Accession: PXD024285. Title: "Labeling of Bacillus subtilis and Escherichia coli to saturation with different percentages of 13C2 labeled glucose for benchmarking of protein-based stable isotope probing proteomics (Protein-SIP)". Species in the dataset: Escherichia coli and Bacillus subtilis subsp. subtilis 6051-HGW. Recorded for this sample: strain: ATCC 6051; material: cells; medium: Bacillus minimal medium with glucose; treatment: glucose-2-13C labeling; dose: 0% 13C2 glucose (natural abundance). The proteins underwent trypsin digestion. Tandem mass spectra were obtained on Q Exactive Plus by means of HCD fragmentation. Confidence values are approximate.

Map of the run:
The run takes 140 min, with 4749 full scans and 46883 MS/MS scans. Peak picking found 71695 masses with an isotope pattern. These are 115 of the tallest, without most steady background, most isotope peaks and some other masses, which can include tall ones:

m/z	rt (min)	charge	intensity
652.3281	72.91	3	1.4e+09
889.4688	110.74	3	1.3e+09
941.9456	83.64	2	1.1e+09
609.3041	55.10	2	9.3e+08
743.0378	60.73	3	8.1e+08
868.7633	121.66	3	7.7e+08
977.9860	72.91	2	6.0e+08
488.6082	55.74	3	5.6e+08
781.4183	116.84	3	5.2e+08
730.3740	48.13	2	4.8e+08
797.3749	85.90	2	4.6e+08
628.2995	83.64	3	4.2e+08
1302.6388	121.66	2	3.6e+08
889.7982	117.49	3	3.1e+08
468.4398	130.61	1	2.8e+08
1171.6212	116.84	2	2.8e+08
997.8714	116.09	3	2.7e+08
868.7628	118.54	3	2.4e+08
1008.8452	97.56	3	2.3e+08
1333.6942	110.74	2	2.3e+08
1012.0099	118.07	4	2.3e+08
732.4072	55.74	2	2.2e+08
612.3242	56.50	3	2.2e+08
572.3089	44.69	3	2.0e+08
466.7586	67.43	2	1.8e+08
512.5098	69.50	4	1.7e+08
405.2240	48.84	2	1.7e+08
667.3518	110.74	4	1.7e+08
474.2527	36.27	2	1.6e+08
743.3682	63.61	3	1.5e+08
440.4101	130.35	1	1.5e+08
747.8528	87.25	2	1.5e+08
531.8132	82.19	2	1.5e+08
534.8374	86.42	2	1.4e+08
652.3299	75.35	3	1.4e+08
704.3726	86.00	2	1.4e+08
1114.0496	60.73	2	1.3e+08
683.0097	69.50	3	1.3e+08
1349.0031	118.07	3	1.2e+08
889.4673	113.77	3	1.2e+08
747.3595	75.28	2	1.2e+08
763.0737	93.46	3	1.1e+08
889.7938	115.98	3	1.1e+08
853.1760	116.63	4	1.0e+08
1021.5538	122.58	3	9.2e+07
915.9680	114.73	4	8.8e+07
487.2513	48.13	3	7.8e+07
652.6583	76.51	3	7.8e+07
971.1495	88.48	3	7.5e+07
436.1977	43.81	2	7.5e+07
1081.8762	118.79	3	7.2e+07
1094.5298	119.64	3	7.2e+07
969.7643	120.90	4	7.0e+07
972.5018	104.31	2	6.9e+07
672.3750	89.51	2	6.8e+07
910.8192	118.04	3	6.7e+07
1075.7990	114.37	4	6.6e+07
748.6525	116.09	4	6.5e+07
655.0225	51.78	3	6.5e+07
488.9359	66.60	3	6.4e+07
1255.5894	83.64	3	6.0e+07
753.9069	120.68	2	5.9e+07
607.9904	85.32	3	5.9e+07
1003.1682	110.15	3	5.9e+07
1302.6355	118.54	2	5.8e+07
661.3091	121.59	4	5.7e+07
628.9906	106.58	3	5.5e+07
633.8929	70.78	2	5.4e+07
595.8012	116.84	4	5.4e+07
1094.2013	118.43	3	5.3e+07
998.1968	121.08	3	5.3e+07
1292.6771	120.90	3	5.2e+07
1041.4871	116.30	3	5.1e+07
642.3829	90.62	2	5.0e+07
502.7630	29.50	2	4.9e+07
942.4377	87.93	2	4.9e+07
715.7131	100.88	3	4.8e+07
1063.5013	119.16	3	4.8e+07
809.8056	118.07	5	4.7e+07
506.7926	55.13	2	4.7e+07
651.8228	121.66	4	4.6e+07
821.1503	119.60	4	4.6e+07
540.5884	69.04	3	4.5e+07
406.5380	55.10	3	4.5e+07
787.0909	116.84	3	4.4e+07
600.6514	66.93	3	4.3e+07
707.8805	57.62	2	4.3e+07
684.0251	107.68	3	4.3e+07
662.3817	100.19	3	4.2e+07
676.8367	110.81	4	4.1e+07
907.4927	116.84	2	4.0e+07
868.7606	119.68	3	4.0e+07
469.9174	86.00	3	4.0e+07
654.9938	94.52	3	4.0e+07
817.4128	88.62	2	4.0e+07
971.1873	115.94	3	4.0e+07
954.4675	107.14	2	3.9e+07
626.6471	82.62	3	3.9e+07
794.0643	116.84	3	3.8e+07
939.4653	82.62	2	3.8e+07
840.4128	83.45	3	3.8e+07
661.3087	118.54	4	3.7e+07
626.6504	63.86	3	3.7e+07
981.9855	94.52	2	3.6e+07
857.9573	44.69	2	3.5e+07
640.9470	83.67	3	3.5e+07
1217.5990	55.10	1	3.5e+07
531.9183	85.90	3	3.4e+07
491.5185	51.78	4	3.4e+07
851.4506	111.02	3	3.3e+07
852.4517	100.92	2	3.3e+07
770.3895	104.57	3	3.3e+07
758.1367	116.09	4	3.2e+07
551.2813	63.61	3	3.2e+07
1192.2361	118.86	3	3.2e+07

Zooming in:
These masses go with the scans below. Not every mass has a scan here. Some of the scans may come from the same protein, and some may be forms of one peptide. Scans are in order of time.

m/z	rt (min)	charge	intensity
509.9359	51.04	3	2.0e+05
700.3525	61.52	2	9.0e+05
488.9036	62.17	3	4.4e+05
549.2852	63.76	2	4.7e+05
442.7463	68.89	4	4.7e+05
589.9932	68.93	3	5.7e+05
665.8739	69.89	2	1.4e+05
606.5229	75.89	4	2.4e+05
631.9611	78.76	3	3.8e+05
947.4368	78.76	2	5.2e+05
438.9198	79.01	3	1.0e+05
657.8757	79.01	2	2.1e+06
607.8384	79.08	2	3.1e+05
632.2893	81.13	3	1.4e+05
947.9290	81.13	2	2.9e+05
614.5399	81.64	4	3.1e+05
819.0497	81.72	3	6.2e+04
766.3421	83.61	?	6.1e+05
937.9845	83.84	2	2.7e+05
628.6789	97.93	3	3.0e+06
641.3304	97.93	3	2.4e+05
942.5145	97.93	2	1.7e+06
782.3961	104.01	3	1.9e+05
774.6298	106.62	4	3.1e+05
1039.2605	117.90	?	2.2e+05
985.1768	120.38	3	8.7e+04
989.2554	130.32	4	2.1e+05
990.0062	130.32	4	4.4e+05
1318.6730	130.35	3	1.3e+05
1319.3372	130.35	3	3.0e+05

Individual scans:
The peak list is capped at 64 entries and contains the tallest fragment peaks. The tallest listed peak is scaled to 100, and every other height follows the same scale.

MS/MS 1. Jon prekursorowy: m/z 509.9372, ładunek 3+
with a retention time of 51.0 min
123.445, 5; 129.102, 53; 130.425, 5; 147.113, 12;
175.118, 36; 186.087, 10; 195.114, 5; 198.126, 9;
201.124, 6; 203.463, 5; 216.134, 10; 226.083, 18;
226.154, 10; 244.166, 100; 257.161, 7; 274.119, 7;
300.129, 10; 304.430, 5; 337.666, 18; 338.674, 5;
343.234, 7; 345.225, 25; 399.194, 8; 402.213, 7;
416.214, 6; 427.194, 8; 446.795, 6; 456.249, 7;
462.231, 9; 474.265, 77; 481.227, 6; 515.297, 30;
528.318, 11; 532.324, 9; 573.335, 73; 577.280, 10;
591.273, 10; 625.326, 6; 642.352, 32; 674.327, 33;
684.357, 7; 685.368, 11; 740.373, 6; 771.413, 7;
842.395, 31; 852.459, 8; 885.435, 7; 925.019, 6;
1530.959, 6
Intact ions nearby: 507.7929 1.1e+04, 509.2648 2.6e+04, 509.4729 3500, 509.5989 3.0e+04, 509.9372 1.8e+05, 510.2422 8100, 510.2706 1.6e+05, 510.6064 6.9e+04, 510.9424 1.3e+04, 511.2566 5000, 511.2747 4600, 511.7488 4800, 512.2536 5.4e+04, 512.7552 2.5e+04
Proposed sequence: KSWLQNENANVPK, 99%
Source protein: Phosphoserine aminotransferase (serC, P80862)
Interpreted peaks:
147.113	y1
244.166	y2
343.234	y3
528.318	y5
642.352	y6
885.435	y8
216.134	b2
402.213	b3
515.297	b4
129.102	y1-H2O
226.154	y2-H2O
625.326	y6-NH3
198.126	b2-H2O
740.373	b6-NH3
300.129	int. NAN
Another precursor seems to contribute: TKGEPGTGNIVEAVR (3+), giving y1 175.118, y3 345.225, b4 416.214, y4 474.265, y5 573.335, b9 842.395

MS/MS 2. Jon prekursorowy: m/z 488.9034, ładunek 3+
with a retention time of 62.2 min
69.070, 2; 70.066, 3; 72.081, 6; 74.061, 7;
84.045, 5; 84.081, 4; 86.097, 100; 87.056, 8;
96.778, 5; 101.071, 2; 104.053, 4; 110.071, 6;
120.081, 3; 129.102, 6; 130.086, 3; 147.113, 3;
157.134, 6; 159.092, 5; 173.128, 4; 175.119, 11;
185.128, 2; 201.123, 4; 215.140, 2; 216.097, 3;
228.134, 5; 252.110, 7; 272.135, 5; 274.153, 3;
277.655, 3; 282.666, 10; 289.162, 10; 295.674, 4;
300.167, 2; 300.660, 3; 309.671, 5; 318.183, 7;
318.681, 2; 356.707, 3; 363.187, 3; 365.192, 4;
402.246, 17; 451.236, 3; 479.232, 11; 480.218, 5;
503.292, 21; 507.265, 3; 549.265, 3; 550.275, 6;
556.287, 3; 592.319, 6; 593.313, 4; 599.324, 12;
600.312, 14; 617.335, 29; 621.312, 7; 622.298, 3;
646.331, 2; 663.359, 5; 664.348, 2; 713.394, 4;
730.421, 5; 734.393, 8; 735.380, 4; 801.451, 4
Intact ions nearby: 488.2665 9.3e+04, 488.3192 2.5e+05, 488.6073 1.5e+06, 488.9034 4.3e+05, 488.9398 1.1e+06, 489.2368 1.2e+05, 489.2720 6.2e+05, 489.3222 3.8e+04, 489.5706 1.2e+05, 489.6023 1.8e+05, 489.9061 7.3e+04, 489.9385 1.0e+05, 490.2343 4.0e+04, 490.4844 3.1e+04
Proposed sequence: TAHFVMTGAWSEK, 90%
Source protein: Phosphoserine aminotransferase (serC, P80862)
Interpreted peaks:
147.113	y1
74.061	y1^2
363.187	y3
549.265	y4
556.287	b5
129.102	y1-H2O
130.086	y1-NH3
72.081	imm V
84.045	imm E-H2O
84.081	imm K-NH3
104.053	imm M
110.071	imm H
120.081	imm F
159.092	imm W
Another precursor seems to contribute: INHNIAALNTLNR (3+), giving y1 175.119, b2 228.134, y2 289.162, b3 365.192, y3 402.246, b4 479.232, y4 503.292, b5 592.319, y5 617.335, b6 663.359, y6 730.421, b7 734.393

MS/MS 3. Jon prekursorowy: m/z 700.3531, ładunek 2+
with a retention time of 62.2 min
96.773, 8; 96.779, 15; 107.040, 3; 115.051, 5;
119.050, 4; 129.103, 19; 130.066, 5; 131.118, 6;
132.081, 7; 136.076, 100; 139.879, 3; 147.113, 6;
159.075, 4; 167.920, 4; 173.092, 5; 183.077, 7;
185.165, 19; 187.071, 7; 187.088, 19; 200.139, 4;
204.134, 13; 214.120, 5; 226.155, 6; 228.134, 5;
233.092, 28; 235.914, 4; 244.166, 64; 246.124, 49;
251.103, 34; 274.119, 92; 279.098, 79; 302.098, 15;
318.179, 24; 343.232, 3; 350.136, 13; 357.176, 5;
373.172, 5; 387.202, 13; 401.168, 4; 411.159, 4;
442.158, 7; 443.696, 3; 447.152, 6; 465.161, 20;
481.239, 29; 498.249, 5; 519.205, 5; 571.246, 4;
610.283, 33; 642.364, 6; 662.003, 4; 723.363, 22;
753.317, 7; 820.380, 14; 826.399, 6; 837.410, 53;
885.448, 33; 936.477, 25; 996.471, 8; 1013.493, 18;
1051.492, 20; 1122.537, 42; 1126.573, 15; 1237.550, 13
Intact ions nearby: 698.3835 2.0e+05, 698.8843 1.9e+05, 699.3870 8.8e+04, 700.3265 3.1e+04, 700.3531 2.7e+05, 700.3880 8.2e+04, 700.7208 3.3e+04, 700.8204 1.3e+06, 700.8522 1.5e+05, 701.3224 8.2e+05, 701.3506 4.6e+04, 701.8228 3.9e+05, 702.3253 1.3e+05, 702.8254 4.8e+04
Against scan 1, this peptide measures about 128.10 Da lighter. The peaks in common include scan 1's y1, y2, y3, y6 and y8. Shifted by that mass: scan 1's b3 to 274.119 (b2 here), b4 to 387.202 (b3 here).
Proposed sequence: SWLQNENANVPK, 99%
Source protein: Phosphoserine aminotransferase (serC, P80862)
Interpreted peaks:
147.113	y1
244.166	y2
343.232	y3
642.364	y6
885.448	y8
1013.493	y9
1126.573	y10
274.119	b2
387.202	b3
129.103	y1-H2O
226.155	y2-H2O
996.471	y9-NH3
498.249	y9-H2O^2
246.124	a2
Another precursor seems to contribute: YDADVNLEYNGK (2+), giving y2 204.134, b2 279.098, y3 318.179, b3 350.136, b4 465.161, y4 481.239, y5 610.283, y6 723.363, y7 837.410, y8 936.477, y10 1122.537

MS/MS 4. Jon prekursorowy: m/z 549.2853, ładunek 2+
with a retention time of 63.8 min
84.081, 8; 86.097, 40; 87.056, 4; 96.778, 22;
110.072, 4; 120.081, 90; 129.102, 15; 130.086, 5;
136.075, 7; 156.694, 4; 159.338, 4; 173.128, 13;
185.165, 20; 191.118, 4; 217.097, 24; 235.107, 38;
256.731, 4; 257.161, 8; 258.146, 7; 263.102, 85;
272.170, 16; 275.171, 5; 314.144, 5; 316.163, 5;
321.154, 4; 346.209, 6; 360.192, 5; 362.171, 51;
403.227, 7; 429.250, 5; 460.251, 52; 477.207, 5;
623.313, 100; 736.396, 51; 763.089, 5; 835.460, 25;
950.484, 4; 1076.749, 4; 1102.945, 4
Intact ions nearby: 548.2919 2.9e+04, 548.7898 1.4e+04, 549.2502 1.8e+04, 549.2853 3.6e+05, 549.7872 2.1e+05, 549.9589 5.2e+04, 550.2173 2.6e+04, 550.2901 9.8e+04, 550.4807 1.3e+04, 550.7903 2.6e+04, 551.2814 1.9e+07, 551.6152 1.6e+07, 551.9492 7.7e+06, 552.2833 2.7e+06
Proposed sequence: FDVIYGGAQK, 99%
Source protein: Phosphoserine aminotransferase (serC, P80862)
Interpreted peaks:
275.171	y2
346.209	y3
403.227	y4
460.251	y5
623.313	y6
736.396	y7
835.460	y8
950.484	y9
263.102	b2
362.171	b3
129.102	y1-H2O
130.086	y1-NH3
257.161	y2-H2O
258.146	y2-NH3
360.192	y7-NH3^2
235.107	a2
314.144	int. GGAQ
84.081	imm K-NH3
86.097	imm L/I
120.081	imm F
136.075	imm Y

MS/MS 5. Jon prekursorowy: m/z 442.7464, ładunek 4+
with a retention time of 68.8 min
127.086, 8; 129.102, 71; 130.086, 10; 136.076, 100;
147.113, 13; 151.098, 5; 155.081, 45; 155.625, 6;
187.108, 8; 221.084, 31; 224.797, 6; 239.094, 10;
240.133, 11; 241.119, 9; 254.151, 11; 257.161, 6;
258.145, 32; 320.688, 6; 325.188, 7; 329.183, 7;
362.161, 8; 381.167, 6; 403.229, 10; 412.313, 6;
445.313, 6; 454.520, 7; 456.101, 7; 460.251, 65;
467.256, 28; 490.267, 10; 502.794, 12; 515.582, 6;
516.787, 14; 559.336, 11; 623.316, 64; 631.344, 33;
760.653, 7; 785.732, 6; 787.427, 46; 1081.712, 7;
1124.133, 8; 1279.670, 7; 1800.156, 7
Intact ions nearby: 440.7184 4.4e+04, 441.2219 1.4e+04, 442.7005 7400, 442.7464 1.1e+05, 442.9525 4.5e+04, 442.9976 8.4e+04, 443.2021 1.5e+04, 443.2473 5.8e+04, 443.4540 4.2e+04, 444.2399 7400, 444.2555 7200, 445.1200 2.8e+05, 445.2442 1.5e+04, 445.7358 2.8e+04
Against scan 4, the neutral mass is about 670.40 Da heavier. The peaks in common include scan 4's y4, y5 and y6.
Proposed sequence: KIDVSKFDVIYGGAQK, 90%
Source protein: Phosphoserine aminotransferase (serC, P80862)
Interpreted peaks:
147.113	y1
403.229	y4
460.251	y5
623.316	y6
467.256	b8^2
516.787	b9^2
129.102	y1-H2O
130.086	y1-NH3
257.161	y2-H2O
258.145	y2-NH3
329.183	y3-NH3
187.108	int. VS
490.267	int. KFDV
136.076	imm Y

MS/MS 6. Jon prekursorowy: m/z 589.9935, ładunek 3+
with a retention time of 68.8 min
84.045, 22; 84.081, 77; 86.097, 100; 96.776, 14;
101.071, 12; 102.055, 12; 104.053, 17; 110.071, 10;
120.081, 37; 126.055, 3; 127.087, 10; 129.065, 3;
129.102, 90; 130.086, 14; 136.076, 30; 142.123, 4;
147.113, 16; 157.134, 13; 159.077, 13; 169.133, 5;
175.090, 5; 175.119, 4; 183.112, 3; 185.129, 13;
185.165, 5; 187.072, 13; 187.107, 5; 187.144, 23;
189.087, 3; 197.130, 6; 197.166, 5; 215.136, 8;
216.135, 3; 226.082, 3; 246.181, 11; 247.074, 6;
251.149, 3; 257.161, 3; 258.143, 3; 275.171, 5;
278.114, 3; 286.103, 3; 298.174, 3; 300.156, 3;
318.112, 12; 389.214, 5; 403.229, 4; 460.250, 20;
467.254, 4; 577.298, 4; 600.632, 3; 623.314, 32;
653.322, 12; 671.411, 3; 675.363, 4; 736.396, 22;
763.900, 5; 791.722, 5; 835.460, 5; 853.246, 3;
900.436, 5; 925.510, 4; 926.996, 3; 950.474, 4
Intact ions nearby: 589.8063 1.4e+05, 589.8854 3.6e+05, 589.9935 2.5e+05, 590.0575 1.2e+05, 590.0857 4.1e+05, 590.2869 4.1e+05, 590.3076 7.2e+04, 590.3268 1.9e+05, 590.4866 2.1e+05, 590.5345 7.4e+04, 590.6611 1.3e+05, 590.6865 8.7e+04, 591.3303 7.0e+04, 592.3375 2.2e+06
The same neutral mass as scan 5, in a different charge state and at about the same time. Recurring here: scan 5's b8^2, y1, y4, y5 and y6.
Proposed sequence: KIDVSKFDVIYGGAQK, 99%
Source protein: Phosphoserine aminotransferase (serC, P80862)
Interpreted peaks:
147.113	y1
275.171	y2
403.229	y4
460.250	y5
623.314	y6
736.396	y7
835.460	y8
763.900	y14^2
671.411	b6
467.254	b8^2
129.102	y1-H2O
130.086	y1-NH3
257.161	y2-H2O
258.143	y2-NH3
278.114	int. YGG
84.045	imm Q-NH3
84.081	imm K-NH3
86.097	imm L/I
101.071	imm Q
120.081	imm F
136.076	imm Y

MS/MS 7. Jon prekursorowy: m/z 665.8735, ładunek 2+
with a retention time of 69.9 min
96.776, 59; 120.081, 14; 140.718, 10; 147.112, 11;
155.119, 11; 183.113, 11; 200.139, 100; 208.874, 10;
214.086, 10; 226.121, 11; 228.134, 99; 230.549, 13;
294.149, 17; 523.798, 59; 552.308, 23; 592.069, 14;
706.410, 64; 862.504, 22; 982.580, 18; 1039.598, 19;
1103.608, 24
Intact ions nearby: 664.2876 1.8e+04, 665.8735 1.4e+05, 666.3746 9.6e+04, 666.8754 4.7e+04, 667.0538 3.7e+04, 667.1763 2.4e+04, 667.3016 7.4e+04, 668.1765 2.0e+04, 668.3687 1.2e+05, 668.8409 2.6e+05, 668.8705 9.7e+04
Proposed sequence: NLGPSGVTVVIM[Oxidation]K, 99%
Source protein: Phosphoserine aminotransferase (serC, P80862)
Interpreted peaks:
147.112	y1
294.149	y2
706.410	y6
862.504	y8
523.798	y10^2
1103.608	y11
552.308	y11^2
228.134	b2
200.139	a2

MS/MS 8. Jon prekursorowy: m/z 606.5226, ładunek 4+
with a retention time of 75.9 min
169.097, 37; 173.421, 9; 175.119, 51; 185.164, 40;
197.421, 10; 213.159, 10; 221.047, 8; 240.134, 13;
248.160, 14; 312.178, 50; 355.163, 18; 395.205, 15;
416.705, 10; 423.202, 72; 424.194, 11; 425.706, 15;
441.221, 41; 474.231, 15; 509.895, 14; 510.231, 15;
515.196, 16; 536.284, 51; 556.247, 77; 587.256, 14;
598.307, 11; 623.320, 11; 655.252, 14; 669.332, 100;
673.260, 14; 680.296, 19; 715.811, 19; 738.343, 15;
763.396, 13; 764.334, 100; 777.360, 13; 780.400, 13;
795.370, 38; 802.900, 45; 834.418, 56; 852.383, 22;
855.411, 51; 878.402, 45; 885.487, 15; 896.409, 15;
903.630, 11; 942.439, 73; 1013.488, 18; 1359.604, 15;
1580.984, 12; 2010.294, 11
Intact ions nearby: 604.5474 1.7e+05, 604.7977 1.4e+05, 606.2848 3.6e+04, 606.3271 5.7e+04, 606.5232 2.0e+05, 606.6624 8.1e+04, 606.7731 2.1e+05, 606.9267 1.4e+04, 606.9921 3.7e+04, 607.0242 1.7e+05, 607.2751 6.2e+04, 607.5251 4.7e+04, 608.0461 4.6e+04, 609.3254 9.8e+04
Proposed sequence: DGLHISDGTPAADC[Carbamidomethyl]ASWLDEHR, 99%
Source protein: Homocysteine S-methyltransferase YbgG (ybgG, O31463)
Interpreted peaks:
175.119	y1
312.178	y2
441.221	y3
556.247	y4
669.332	y5
855.411	y6
942.439	y7
1013.488	y8
587.256	y9^2
680.296	y11^2
715.811	y12^2
764.334	y13^2
509.895	y13^3
423.202	b4
536.284	b5
623.320	b6
738.343	b7
795.370	b8
896.409	b9
424.194	y3-NH3
777.360	b8-H2O
878.402	b9-H2O
395.205	a4
169.097	int. PA
240.134	int. PAA
355.163	int. PAAD
515.196	int. PAADC[Carbamidomethyl]
510.231	y13^3 isotope

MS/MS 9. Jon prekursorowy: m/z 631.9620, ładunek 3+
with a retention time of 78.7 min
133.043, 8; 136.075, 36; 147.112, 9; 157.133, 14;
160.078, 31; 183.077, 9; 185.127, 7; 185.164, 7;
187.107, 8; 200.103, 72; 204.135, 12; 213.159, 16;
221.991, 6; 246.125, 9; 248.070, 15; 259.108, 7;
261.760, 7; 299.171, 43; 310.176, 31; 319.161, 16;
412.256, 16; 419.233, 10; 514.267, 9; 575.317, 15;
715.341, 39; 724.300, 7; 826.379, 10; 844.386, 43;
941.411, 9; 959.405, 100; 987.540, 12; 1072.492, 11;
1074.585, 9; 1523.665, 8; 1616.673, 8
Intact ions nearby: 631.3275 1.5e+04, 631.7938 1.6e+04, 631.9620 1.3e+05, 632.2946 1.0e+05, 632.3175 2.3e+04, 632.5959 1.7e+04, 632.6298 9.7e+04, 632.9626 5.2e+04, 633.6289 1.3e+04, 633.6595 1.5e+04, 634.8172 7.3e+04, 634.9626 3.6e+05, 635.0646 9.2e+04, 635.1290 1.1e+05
Proposed sequence: AQVLYSC[Carbamidomethyl]IDESNGFYK, 99%
Source protein: Phosphoserine aminotransferase (serC, P80862)
Interpreted peaks:
147.112	y1
310.176	y2
514.267	y4
715.341	y6
844.386	y7
959.405	y8
1072.492	y9
200.103	b2
299.171	b3
412.256	b4
575.317	b5
826.379	y7-H2O
941.411	y8-H2O
183.077	b2-NH3
185.164	int. VL-CO
213.159	int. VL
248.070	int. SC[Carbamidomethyl]
133.043	imm C(cam)
136.075	imm Y

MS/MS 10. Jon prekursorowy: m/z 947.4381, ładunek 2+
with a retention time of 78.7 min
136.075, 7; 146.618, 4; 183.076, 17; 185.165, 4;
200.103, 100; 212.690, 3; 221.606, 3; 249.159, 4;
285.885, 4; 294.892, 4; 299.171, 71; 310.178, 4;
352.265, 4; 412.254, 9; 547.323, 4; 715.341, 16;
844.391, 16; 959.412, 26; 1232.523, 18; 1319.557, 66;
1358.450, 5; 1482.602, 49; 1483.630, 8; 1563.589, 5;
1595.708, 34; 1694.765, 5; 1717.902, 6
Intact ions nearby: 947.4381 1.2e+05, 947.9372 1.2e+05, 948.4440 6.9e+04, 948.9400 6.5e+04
The same neutral mass as scan 9, at another charge and at about the same time. Recurring here: scan 9's b2, b3, b4, y2, y6, y7 and y8.
Proposed sequence: AQVLYSC[Carbamidomethyl]IDESNGFYK, 99%
Source protein: Phosphoserine aminotransferase (serC, P80862)
Interpreted peaks:
310.178	y2
715.341	y6
844.391	y7
959.412	y8
1232.523	y10
1319.557	y11
1482.602	y12
1595.708	y13
1694.765	y14
200.103	b2
299.171	b3
412.254	b4
183.076	b2-NH3
136.075	imm Y

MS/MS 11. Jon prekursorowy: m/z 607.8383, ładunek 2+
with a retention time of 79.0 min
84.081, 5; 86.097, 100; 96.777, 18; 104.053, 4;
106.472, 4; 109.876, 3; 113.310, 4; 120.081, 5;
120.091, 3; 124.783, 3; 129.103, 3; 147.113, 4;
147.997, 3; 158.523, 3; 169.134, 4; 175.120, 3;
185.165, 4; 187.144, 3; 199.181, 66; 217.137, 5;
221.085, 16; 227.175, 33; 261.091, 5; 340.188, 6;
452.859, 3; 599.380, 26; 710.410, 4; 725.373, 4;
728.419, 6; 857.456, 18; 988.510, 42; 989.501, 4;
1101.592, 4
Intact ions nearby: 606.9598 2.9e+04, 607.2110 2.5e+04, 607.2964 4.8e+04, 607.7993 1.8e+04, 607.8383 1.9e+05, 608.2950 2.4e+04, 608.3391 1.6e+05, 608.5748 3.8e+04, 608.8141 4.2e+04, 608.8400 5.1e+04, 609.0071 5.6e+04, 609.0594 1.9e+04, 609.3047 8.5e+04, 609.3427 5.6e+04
Proposed sequence: ILMEEPELIK, 99%
Source protein: Homocysteine S-methyltransferase YbgG (ybgG, O31463)
Interpreted peaks:
147.113	y1
599.380	y5
728.419	y6
857.456	y7
988.510	y8
1101.592	y9
227.175	b2
129.103	y1-H2O
710.410	y6-H2O
199.181	a2
261.091	int. ME
340.188	int. PEL
84.081	imm K-NH3
86.097	imm L/I
104.053	imm M

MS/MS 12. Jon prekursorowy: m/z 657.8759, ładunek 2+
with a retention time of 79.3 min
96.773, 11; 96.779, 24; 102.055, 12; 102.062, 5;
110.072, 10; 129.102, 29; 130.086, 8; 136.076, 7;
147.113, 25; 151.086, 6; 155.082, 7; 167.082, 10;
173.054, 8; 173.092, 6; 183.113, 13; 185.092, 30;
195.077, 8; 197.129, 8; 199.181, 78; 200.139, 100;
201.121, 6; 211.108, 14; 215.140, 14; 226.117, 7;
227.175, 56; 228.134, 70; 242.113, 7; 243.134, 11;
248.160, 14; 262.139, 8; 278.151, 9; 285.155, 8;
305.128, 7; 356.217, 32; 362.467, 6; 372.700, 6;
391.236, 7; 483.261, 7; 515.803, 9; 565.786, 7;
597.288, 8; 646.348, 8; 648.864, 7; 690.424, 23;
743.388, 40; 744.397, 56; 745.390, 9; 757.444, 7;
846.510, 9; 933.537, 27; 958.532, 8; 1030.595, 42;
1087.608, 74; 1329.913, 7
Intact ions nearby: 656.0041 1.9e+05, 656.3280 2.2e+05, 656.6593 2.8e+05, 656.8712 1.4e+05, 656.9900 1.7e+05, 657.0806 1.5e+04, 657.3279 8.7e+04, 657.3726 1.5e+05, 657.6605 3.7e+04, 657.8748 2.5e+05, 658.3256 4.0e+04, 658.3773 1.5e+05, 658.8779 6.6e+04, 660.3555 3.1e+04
Against scan 7, this peptide measures about 16.00 Da lighter. Shared peaks include scan 7's b2 and y1. Moved by the same mass, divided by the ion's charge: scan 7's y2 to 278.151, y6 to 690.424, y8 to 846.510, y10^2 to 515.803, y11 to 1087.608.
Proposed sequence: NLGPSGVTVVIMK, 99%
Source protein: Phosphoserine aminotransferase (serC, P80862)
Interpreted peaks:
147.113	y1
278.151	y2
391.236	y3
690.424	y6
846.510	y8
933.537	y9
1030.595	y10
515.803	y10^2
1087.608	y11
228.134	b2
285.155	b3
129.102	y1-H2O
130.086	y1-NH3
211.108	b2-NH3
200.139	a2
648.864	prec-H2O^2
155.082	int. GP
167.082	int. PS-H2O
183.113	int. VT-H2O
185.092	int. PS
201.121	int. VT
242.113	int. GPS

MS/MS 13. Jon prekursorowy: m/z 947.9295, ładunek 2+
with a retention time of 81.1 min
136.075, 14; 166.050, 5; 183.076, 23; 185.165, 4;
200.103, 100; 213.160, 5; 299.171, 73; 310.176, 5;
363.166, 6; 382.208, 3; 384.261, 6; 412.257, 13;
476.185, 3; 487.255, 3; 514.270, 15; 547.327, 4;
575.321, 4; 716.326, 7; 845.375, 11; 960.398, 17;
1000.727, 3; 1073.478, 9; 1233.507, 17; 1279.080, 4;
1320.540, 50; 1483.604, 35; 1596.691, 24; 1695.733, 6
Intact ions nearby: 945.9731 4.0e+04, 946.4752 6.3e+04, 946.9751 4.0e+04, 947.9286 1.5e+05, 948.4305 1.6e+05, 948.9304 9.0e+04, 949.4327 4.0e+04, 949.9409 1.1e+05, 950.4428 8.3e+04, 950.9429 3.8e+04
Against scan 9, the neutral mass is about 0.98 Da heavier. Shared peaks include that scan's b2, b3, b4, b5, y2 and y4. Shifted by that mass: that scan's y6 to 716.326, y7 to 845.375, y8 to 960.398, y9 to 1073.478.
Proposed sequence: AQVLYSC[Carbamidomethyl]IDESN[Deamidated]GFYK, 98%
Source protein: Phosphoserine aminotransferase (serC, P80862)
Interpreted peaks:
310.176	y2
514.270	y4
716.326	y6
845.375	y7
960.398	y8
1073.478	y9
1233.507	y10
1320.540	y11
1483.604	y12
1596.691	y13
200.103	b2
299.171	b3
412.257	b4
575.321	b5
183.076	b2-NH3
384.261	a4
547.327	a5
185.165	int. VL-CO
213.160	int. VL
136.075	imm Y

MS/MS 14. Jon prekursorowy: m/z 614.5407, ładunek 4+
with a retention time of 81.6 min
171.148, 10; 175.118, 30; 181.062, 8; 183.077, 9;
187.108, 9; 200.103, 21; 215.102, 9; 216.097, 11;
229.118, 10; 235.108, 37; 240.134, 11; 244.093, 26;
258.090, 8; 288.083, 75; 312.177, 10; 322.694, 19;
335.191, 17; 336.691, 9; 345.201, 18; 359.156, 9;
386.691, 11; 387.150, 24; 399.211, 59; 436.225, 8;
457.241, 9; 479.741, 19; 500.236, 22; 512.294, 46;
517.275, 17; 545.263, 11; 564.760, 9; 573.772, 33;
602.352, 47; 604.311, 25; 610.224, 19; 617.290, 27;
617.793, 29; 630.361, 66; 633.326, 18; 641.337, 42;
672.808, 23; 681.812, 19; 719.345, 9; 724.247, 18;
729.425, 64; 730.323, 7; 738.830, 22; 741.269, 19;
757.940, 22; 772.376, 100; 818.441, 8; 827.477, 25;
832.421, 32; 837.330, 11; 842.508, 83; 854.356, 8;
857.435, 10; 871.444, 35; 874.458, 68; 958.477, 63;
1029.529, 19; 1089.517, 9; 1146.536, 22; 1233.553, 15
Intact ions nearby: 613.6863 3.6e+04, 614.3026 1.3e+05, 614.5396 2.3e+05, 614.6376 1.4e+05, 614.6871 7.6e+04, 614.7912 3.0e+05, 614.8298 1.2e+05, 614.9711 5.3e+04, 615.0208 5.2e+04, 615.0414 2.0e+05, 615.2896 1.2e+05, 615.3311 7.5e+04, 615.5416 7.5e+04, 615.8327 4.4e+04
Proposed sequence: AQKEFIDFNESGMSVMELSHR, 99%
Source protein: Phosphoserine aminotransferase (serC, P80862)
Interpreted peaks:
175.118	y1
312.177	y2
399.211	y3
512.294	y4
641.337	y5
772.376	y6
386.691	y6^2
871.444	y7
436.225	y7^2
958.477	y8
479.741	y8^2
1089.517	y9
545.263	y9^2
1146.536	y10
573.772	y10^2
617.290	y11^2
681.812	y12^2
738.830	y13^2
200.103	b2
457.241	b4
604.311	b5
832.421	b7
672.808	y12-H2O^2
730.323	y13-NH3^2
183.077	b2-NH3
187.108	int. SV
216.097	int. NE-CO
229.118	int. ID
244.093	int. NE
617.793	y11^2 isotope
Another precursor seems to contribute: DGDVLVLENVR (2+), giving b3 288.083, b4 387.150, b5 500.236, y4 517.275, y5 630.361, y6 729.425, y7 842.508

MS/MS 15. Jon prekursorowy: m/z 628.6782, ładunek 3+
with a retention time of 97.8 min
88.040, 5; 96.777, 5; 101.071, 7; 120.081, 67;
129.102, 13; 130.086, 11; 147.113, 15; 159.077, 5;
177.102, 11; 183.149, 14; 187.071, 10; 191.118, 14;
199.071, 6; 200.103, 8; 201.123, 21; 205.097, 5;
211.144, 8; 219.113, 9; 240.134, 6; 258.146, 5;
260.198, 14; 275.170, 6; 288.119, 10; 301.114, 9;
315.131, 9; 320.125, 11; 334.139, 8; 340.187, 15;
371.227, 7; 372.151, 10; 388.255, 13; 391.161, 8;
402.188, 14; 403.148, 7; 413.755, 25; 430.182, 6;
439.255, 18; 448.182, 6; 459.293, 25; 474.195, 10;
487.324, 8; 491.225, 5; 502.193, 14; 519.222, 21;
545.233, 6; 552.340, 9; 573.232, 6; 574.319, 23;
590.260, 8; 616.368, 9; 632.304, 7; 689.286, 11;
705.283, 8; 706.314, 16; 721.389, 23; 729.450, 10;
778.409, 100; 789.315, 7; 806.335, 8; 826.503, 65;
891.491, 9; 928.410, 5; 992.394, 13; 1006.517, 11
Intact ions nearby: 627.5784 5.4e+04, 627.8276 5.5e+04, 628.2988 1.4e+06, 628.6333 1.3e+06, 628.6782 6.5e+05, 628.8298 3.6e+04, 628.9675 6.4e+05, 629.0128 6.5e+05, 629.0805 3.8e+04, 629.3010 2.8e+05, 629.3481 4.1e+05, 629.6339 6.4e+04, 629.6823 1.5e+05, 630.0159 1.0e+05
Proposed sequence: TTNFNAGPAALPLEVLQK, 90%
Source protein: Phosphoserine aminotransferase (serC, P80862)
Interpreted peaks:
147.113	y1
275.170	y2
388.255	y3
487.324	y4
616.368	y5
729.450	y6
826.503	y7
413.755	y7^2
706.314	b7
129.102	y1-H2O
130.086	y1-NH3
258.146	y2-NH3
371.227	y3-NH3
689.286	b7-NH3
928.410	b10-NH3
240.134	int. PAA
340.187	int. PLE
439.255	int. PLEV
552.340	int. PLEVL
101.071	imm Q
120.081	imm F
Another precursor seems to contribute: FADNAADTADIGFDAQLK (3+), giving b2 219.113, y2 260.198, b3 334.139, b4 448.182, y4 459.293, b5 519.222, y5 574.319, b6 590.260, b7 705.283, y6 721.389, y7 778.409, b8 806.335, y8 891.491, b10 992.394, y9 1006.517

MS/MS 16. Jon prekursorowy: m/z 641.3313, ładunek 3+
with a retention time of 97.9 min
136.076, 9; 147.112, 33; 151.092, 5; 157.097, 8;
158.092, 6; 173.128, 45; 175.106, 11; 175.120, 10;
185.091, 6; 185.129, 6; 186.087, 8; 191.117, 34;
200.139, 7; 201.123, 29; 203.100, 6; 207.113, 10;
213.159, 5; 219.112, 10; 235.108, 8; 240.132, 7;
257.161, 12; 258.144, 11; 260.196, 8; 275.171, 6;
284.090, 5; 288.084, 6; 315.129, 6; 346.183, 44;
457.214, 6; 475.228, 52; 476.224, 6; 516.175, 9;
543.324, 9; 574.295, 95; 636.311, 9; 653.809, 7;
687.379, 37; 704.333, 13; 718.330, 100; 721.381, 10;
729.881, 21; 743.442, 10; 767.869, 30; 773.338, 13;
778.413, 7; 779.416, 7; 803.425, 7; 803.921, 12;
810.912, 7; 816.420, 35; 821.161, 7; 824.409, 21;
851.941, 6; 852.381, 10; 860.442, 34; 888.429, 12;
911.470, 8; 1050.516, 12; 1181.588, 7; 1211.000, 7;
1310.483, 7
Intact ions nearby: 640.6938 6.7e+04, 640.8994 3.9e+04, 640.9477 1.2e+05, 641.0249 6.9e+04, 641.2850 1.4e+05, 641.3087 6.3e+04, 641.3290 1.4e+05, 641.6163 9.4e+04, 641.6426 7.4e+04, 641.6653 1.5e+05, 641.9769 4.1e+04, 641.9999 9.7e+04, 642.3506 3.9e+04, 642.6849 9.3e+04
Proposed sequence: TTNFNAGPAALPLEVLQK plus a potassium ion in place of a proton (+37.956 Da), site not determined, 40%; something unlisted, 60%
Source protein: Phosphoserine aminotransferase (serC, P80862), if the peptide is right
Interpreted peaks:
147.112	y1
275.171	y2
729.881	y14^2
803.425	y15^2
860.442	y16^2
203.100	b2
257.161	y2-H2O
258.144	y2-NH3
636.311	y5-H2O
721.381	y14-NH3^2
851.941	y16-NH3^2
185.091	b2-H2O
175.106	a2
803.921	y15^2 isotope

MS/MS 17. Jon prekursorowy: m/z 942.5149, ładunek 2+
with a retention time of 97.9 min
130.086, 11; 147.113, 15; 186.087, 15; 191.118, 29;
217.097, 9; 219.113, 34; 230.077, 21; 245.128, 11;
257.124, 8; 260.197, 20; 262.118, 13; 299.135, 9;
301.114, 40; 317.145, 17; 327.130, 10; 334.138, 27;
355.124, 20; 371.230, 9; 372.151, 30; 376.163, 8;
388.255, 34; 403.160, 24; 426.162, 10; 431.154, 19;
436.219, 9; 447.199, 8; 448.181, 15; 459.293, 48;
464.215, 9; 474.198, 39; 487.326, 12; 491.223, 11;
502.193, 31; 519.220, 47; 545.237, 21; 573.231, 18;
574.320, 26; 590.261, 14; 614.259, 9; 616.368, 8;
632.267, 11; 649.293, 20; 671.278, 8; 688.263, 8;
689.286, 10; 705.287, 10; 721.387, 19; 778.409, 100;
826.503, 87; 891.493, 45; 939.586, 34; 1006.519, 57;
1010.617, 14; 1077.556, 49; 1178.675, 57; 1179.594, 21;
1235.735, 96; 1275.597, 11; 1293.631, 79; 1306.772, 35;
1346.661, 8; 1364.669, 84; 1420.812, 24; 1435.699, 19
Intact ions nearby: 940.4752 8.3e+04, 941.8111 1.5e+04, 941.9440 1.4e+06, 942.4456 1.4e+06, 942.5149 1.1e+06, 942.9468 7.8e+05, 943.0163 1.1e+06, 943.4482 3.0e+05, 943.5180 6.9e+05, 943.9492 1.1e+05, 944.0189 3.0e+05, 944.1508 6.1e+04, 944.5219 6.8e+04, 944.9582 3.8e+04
Same neutral mass as scan 15, at another charge and at about the same time. Recurring here: scan 15's y1, y3, y4, y5 and y7.
Proposed sequence: TTNFNAGPAALPLEVLQK, 95%
Source protein: Phosphoserine aminotransferase (serC, P80862)
Interpreted peaks:
147.113	y1
388.255	y3
487.326	y4
616.368	y5
826.503	y7
939.586	y8
1010.617	y9
1235.735	y12
1306.772	y13
1420.812	y14
317.145	b3
464.215	b4
649.293	b6
130.086	y1-NH3
371.230	y3-NH3
299.135	b3-H2O
632.267	b6-NH3
689.286	b7-NH3
436.219	a4
376.163	int. NFN
447.199	int. NFNA
Another precursor seems to contribute: FADNAADTADIGFDAQLK (2+), giving b2 219.113, y2 260.197, b3 334.138, b4 448.181, y4 459.293, b5 519.220, y5 574.320, b7 705.287, y6 721.387, y7 778.409, y8 891.493, y9 1006.519, y10 1077.556, y12 1293.631, y13 1364.669, y14 1435.699

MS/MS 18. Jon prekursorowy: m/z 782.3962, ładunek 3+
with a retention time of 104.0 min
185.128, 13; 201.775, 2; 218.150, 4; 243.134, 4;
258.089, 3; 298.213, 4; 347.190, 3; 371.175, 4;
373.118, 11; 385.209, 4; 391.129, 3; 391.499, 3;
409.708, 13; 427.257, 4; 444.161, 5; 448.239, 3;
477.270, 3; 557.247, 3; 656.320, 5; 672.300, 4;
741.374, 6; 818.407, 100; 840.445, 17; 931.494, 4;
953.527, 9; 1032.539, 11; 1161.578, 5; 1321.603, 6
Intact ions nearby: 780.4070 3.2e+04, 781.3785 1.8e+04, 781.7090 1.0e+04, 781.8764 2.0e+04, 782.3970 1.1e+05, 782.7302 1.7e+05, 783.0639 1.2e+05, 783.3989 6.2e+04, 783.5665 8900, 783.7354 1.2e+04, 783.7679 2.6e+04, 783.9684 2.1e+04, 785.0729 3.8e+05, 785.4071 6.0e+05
Proposed sequence: ALIEAGADVLAC[Carbamidomethyl]ETIPC[Carbamidomethyl]LTEAK, 99%
Source protein: Homocysteine S-methyltransferase YbgG (ybgG, O31463)
Interpreted peaks:
218.150	y2
347.190	y3
448.239	y4
818.407	y7
409.708	y7^2
931.494	y8
1032.539	y9
1161.578	y10
1321.603	y11
185.128	b2
298.213	b3
427.257	b4
741.374	b8
840.445	b9
953.527	b10
243.134	int. IE
258.089	int. PC[Carbamidomethyl]
371.175	int. IPC[Carbamidomethyl]
373.118	int. C[Carbamidomethyl]ET-H2O
391.129	int. C[Carbamidomethyl]ET
672.300	int. PC[Carbamidomethyl]LTEA

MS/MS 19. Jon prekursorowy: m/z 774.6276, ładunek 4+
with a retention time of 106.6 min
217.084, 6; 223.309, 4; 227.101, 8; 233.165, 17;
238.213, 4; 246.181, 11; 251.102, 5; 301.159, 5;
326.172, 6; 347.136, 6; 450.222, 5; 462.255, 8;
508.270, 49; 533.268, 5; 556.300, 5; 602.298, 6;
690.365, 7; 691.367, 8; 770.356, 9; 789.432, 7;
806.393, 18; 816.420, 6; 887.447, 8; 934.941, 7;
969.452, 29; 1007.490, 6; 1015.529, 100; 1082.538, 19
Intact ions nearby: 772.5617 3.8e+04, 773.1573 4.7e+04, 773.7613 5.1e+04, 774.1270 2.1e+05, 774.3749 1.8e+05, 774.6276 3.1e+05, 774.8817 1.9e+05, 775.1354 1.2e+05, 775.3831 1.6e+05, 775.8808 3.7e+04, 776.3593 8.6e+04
Proposed sequence: LFGNTSITATSETDNYSYIPEVDLTDVK via the M+2 peak, 60%; something unlisted, 40%
Source protein: Phosphoserine aminotransferase (serC, P80862), if the peptide is right
Interpreted peaks:
246.181	y2
462.255	y4
690.365	y6
789.432	y7
1015.529	y9
508.270	y9^2
533.268	b5
556.300	y10-NH3^2
602.298	b6-H2O
816.420	b8-H2O
233.165	a2
227.101	int. PE
251.102	int. YS
326.172	int. PEV
691.367	y6 isotope

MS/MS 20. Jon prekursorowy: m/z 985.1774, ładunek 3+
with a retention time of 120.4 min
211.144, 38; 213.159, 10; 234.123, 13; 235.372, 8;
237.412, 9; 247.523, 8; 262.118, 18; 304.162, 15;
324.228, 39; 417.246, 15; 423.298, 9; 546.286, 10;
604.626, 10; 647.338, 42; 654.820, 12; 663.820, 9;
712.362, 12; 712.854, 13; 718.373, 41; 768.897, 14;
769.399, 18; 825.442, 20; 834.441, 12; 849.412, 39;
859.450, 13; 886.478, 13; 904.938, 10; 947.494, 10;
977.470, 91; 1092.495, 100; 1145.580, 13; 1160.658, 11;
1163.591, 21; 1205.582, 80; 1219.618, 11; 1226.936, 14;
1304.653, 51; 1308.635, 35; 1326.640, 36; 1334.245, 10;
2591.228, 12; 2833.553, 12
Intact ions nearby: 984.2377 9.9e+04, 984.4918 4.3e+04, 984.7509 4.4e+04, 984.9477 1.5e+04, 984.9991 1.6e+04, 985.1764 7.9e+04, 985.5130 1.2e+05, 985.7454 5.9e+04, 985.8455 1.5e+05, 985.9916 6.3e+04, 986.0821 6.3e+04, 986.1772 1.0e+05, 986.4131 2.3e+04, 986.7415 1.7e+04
Proposed sequence: MNPIQHILDTYPLIVLDGAMATELER, 99%
Source protein: Homocysteine S-methyltransferase YbgG (ybgG, O31463)
Interpreted peaks:
304.162	y2
417.246	y3
546.286	y4
647.338	y5
718.373	y6
849.412	y7
977.470	y9
1092.495	y10
1205.582	y11
1304.653	y12
834.441	b7
1163.591	b10
1326.640	b11
663.820	b11^2
712.362	b12^2
768.897	b13^2
825.442	b14^2
1145.580	b10-H2O
1308.635	b11-H2O
654.820	b11-H2O^2
211.144	int. PI
213.159	int. IV
324.228	int. PLI
423.298	int. PLIV
769.399	b13^2 isotope

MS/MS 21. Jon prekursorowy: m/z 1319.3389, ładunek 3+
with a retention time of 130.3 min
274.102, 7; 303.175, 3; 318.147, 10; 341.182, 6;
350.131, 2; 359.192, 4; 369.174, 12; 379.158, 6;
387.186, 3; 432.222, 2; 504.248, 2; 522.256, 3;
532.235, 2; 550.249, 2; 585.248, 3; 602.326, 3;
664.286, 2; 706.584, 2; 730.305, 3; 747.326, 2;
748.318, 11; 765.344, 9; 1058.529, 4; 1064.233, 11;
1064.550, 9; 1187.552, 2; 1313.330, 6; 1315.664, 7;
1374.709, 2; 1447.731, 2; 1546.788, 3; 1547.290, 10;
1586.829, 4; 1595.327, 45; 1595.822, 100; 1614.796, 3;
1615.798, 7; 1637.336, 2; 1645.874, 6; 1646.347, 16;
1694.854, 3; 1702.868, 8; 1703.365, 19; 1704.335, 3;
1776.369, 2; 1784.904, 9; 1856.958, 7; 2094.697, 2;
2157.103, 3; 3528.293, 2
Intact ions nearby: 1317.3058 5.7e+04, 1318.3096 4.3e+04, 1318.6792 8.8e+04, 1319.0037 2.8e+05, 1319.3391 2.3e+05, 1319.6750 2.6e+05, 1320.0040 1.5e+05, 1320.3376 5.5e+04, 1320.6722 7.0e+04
Proposed sequence: ADSLYNTPPTFAIYMLSLVLEWLKENGGVEAVEQR via the M+2 peak, 70%; ADSLYNTPPTFAIYMLSLVLEWLKEN[Deamidated]GGVEAVEQR via the M+1 peak, 20%
Source protein: Phosphoserine aminotransferase (serC, P80862)
Interpreted peaks, assuming the first:
303.175	y2
432.222	y3
602.326	y5
1058.529	y10
1187.552	y11
1315.664	y12
1614.796	y14
1856.958	y16
1447.731	y25^2
1546.788	y27^2
1595.327	y28^2
1645.874	y29^2
1702.868	y30^2
274.102	b3
387.186	b4
550.249	b5
664.286	b6
765.344	b7
1586.829	y28-NH3^2
1637.336	y29-NH3^2
369.174	b4-H2O
532.235	b5-H2O
747.326	b7-H2O
748.318	b7-NH3
1703.365	b31-H2O^2
359.192	a4
522.256	a5
379.158	int. YNT
1547.290	y27^2 isotope
1595.822	y28^2 isotope
1615.798	y14 isotope

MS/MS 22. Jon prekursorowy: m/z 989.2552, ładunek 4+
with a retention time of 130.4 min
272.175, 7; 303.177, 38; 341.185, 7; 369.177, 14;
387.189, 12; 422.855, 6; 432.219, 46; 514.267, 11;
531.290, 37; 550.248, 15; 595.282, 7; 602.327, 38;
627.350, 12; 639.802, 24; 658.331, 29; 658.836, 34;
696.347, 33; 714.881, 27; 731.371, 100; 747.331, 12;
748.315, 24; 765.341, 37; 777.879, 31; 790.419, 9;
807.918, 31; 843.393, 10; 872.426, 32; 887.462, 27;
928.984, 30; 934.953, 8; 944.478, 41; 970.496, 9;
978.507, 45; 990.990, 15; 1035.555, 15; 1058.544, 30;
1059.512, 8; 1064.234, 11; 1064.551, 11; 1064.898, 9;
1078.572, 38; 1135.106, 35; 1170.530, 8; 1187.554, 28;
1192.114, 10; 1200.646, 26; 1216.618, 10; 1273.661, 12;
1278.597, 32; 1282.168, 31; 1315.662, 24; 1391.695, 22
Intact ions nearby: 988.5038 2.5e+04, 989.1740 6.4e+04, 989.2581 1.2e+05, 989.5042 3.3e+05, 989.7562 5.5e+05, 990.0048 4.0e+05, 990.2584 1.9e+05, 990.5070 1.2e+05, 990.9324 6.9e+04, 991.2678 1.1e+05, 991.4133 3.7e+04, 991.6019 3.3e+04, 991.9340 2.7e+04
Proposed sequence: ADSLYNTPPTFAIYMLSLVLEWLKENGGVEAVEQR, 99%
Source protein: Phosphoserine aminotransferase (serC, P80862)
Interpreted peaks:
303.177	y2
432.219	y3
531.290	y4
602.327	y5
731.371	y6
887.462	y8
944.478	y9
1187.554	y11
1315.662	y12
658.331	y12^2
714.881	y13^2
807.918	y14^2
872.426	y15^2
928.984	y16^2
978.507	y17^2
1078.572	y19^2
1135.106	y20^2
1200.646	y21^2
1282.168	y22^2
387.189	b4
550.248	b5
765.341	b7
1278.597	b12
1391.695	b13
514.267	y4-NH3
1170.530	y11-NH3
1192.114	y21-NH3^2
1273.661	y22-NH3^2
369.177	b4-H2O
747.331	b7-H2O
748.315	b7-NH3
627.350	int. PPTFAI
658.836	y12^2 isotope

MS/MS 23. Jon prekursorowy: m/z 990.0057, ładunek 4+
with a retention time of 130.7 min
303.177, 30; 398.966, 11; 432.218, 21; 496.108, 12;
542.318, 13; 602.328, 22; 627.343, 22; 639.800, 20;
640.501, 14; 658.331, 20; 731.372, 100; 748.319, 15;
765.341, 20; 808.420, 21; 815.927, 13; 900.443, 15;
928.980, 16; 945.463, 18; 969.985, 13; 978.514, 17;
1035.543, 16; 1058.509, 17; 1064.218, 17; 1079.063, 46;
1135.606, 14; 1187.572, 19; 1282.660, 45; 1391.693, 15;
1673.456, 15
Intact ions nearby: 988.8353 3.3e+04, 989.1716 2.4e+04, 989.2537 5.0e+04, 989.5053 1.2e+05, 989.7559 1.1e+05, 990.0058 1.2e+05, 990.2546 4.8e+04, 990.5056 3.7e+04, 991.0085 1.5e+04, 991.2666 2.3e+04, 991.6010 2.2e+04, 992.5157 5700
Proposed sequence: ADSLYNTPPTFAIYMLSLVLEWLKENGGVEAVEQR via the M+3 peak, 45%; ADSLYNTPPTFAIYMLSLVLEWLKEN[Deamidated]GGVEAVEQR via the M+2 peak, 45%
Source protein: Phosphoserine aminotransferase (serC, P80862)
Interpreted peaks, assuming the first:
303.177	y2
432.218	y3
602.328	y5
731.372	y6
1058.509	y10
1187.572	y11
658.331	y12^2
928.980	y16^2
978.514	y17^2
1135.606	y30^3
765.341	b7
1391.693	b13
969.985	y17-NH3^2
748.319	b7-NH3

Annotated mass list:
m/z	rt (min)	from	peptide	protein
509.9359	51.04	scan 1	KSWLQNENANVPK	serC
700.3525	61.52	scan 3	SWLQNENANVPK	serC
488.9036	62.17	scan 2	TAHFVMTGAWSEK	serC
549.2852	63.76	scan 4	FDVIYGGAQK	serC
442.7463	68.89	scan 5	KIDVSKFDVIYGGAQK	serC
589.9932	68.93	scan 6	KIDVSKFDVIYGGAQK	serC
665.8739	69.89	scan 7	NLGPSGVTVVIM[Oxidation]K	serC
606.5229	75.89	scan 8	DGLHISDGTPAADC[Carbamidomethyl]ASWLDEHR	ybgG
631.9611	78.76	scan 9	AQVLYSC[Carbamidomethyl]IDESNGFYK	serC
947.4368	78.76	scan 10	AQVLYSC[Carbamidomethyl]IDESNGFYK	serC
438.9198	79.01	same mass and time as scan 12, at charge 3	NLGPSGVTVVIMK	serC
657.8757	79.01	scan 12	NLGPSGVTVVIMK	serC
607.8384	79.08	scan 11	ILMEEPELIK	ybgG
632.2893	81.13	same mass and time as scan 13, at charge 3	AQVLYSC[Carbamidomethyl]IDESN[Deamidated]GFYK	serC
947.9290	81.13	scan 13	AQVLYSC[Carbamidomethyl]IDESN[Deamidated]GFYK	serC
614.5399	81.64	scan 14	AQKEFIDFNESGMSVMELSHR	serC
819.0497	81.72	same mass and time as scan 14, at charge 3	AQKEFIDFNESGMSVMELSHR	serC
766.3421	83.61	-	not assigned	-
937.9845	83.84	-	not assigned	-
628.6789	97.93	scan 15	TTNFNAGPAALPLEVLQK	serC
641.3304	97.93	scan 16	TTNFNAGPAALPLEVLQK, carrying a potassium ion in place of a proton (+37.956 Da) at an undetermined site (only a guess)	serC, if the peptide is right
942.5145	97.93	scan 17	TTNFNAGPAALPLEVLQK	serC
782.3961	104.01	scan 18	ALIEAGADVLAC[Carbamidomethyl]ETIPC[Carbamidomethyl]LTEAK	ybgG
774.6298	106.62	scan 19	LFGNTSITATSETDNYSYIPEVDLTDVK via the M+2 peak (uncertain)	serC, if the peptide is right
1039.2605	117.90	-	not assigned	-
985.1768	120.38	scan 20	MNPIQHILDTYPLIVLDGAMATELER	ybgG
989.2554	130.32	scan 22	ADSLYNTPPTFAIYMLSLVLEWLKENGGVEAVEQR	serC
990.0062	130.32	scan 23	ADSLYNTPPTFAIYMLSLVLEWLKENGGVEAVEQR via the M+3 peak (uncertain)	serC
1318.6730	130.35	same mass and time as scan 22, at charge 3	ADSLYNTPPTFAIYMLSLVLEWLKENGGVEAVEQR	serC
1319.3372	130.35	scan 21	ADSLYNTPPTFAIYMLSLVLEWLKENGGVEAVEQR via the M+2 peak (uncertain)	serC

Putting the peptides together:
- Scans 1, 2, 3, 4, 5, 6, 7, 9, 10, 12, 13, 14, 15, 17, 21, 22 and 23: 10 peptides of Phosphoserine aminotransferase (serC, P80862). These scans cover residues 4-42, 93-105, 179-220, 230-264 and 269-284 of its 359 residues. Scans 16 and 19 may belong here too.
- Scans 8, 11, 18 and 20: 4 peptides of Homocysteine S-methyltransferase YbgG (ybgG, O31463). These scans cover residues 1-26, 40-49, 156-177 and 199-220 of its 315 residues.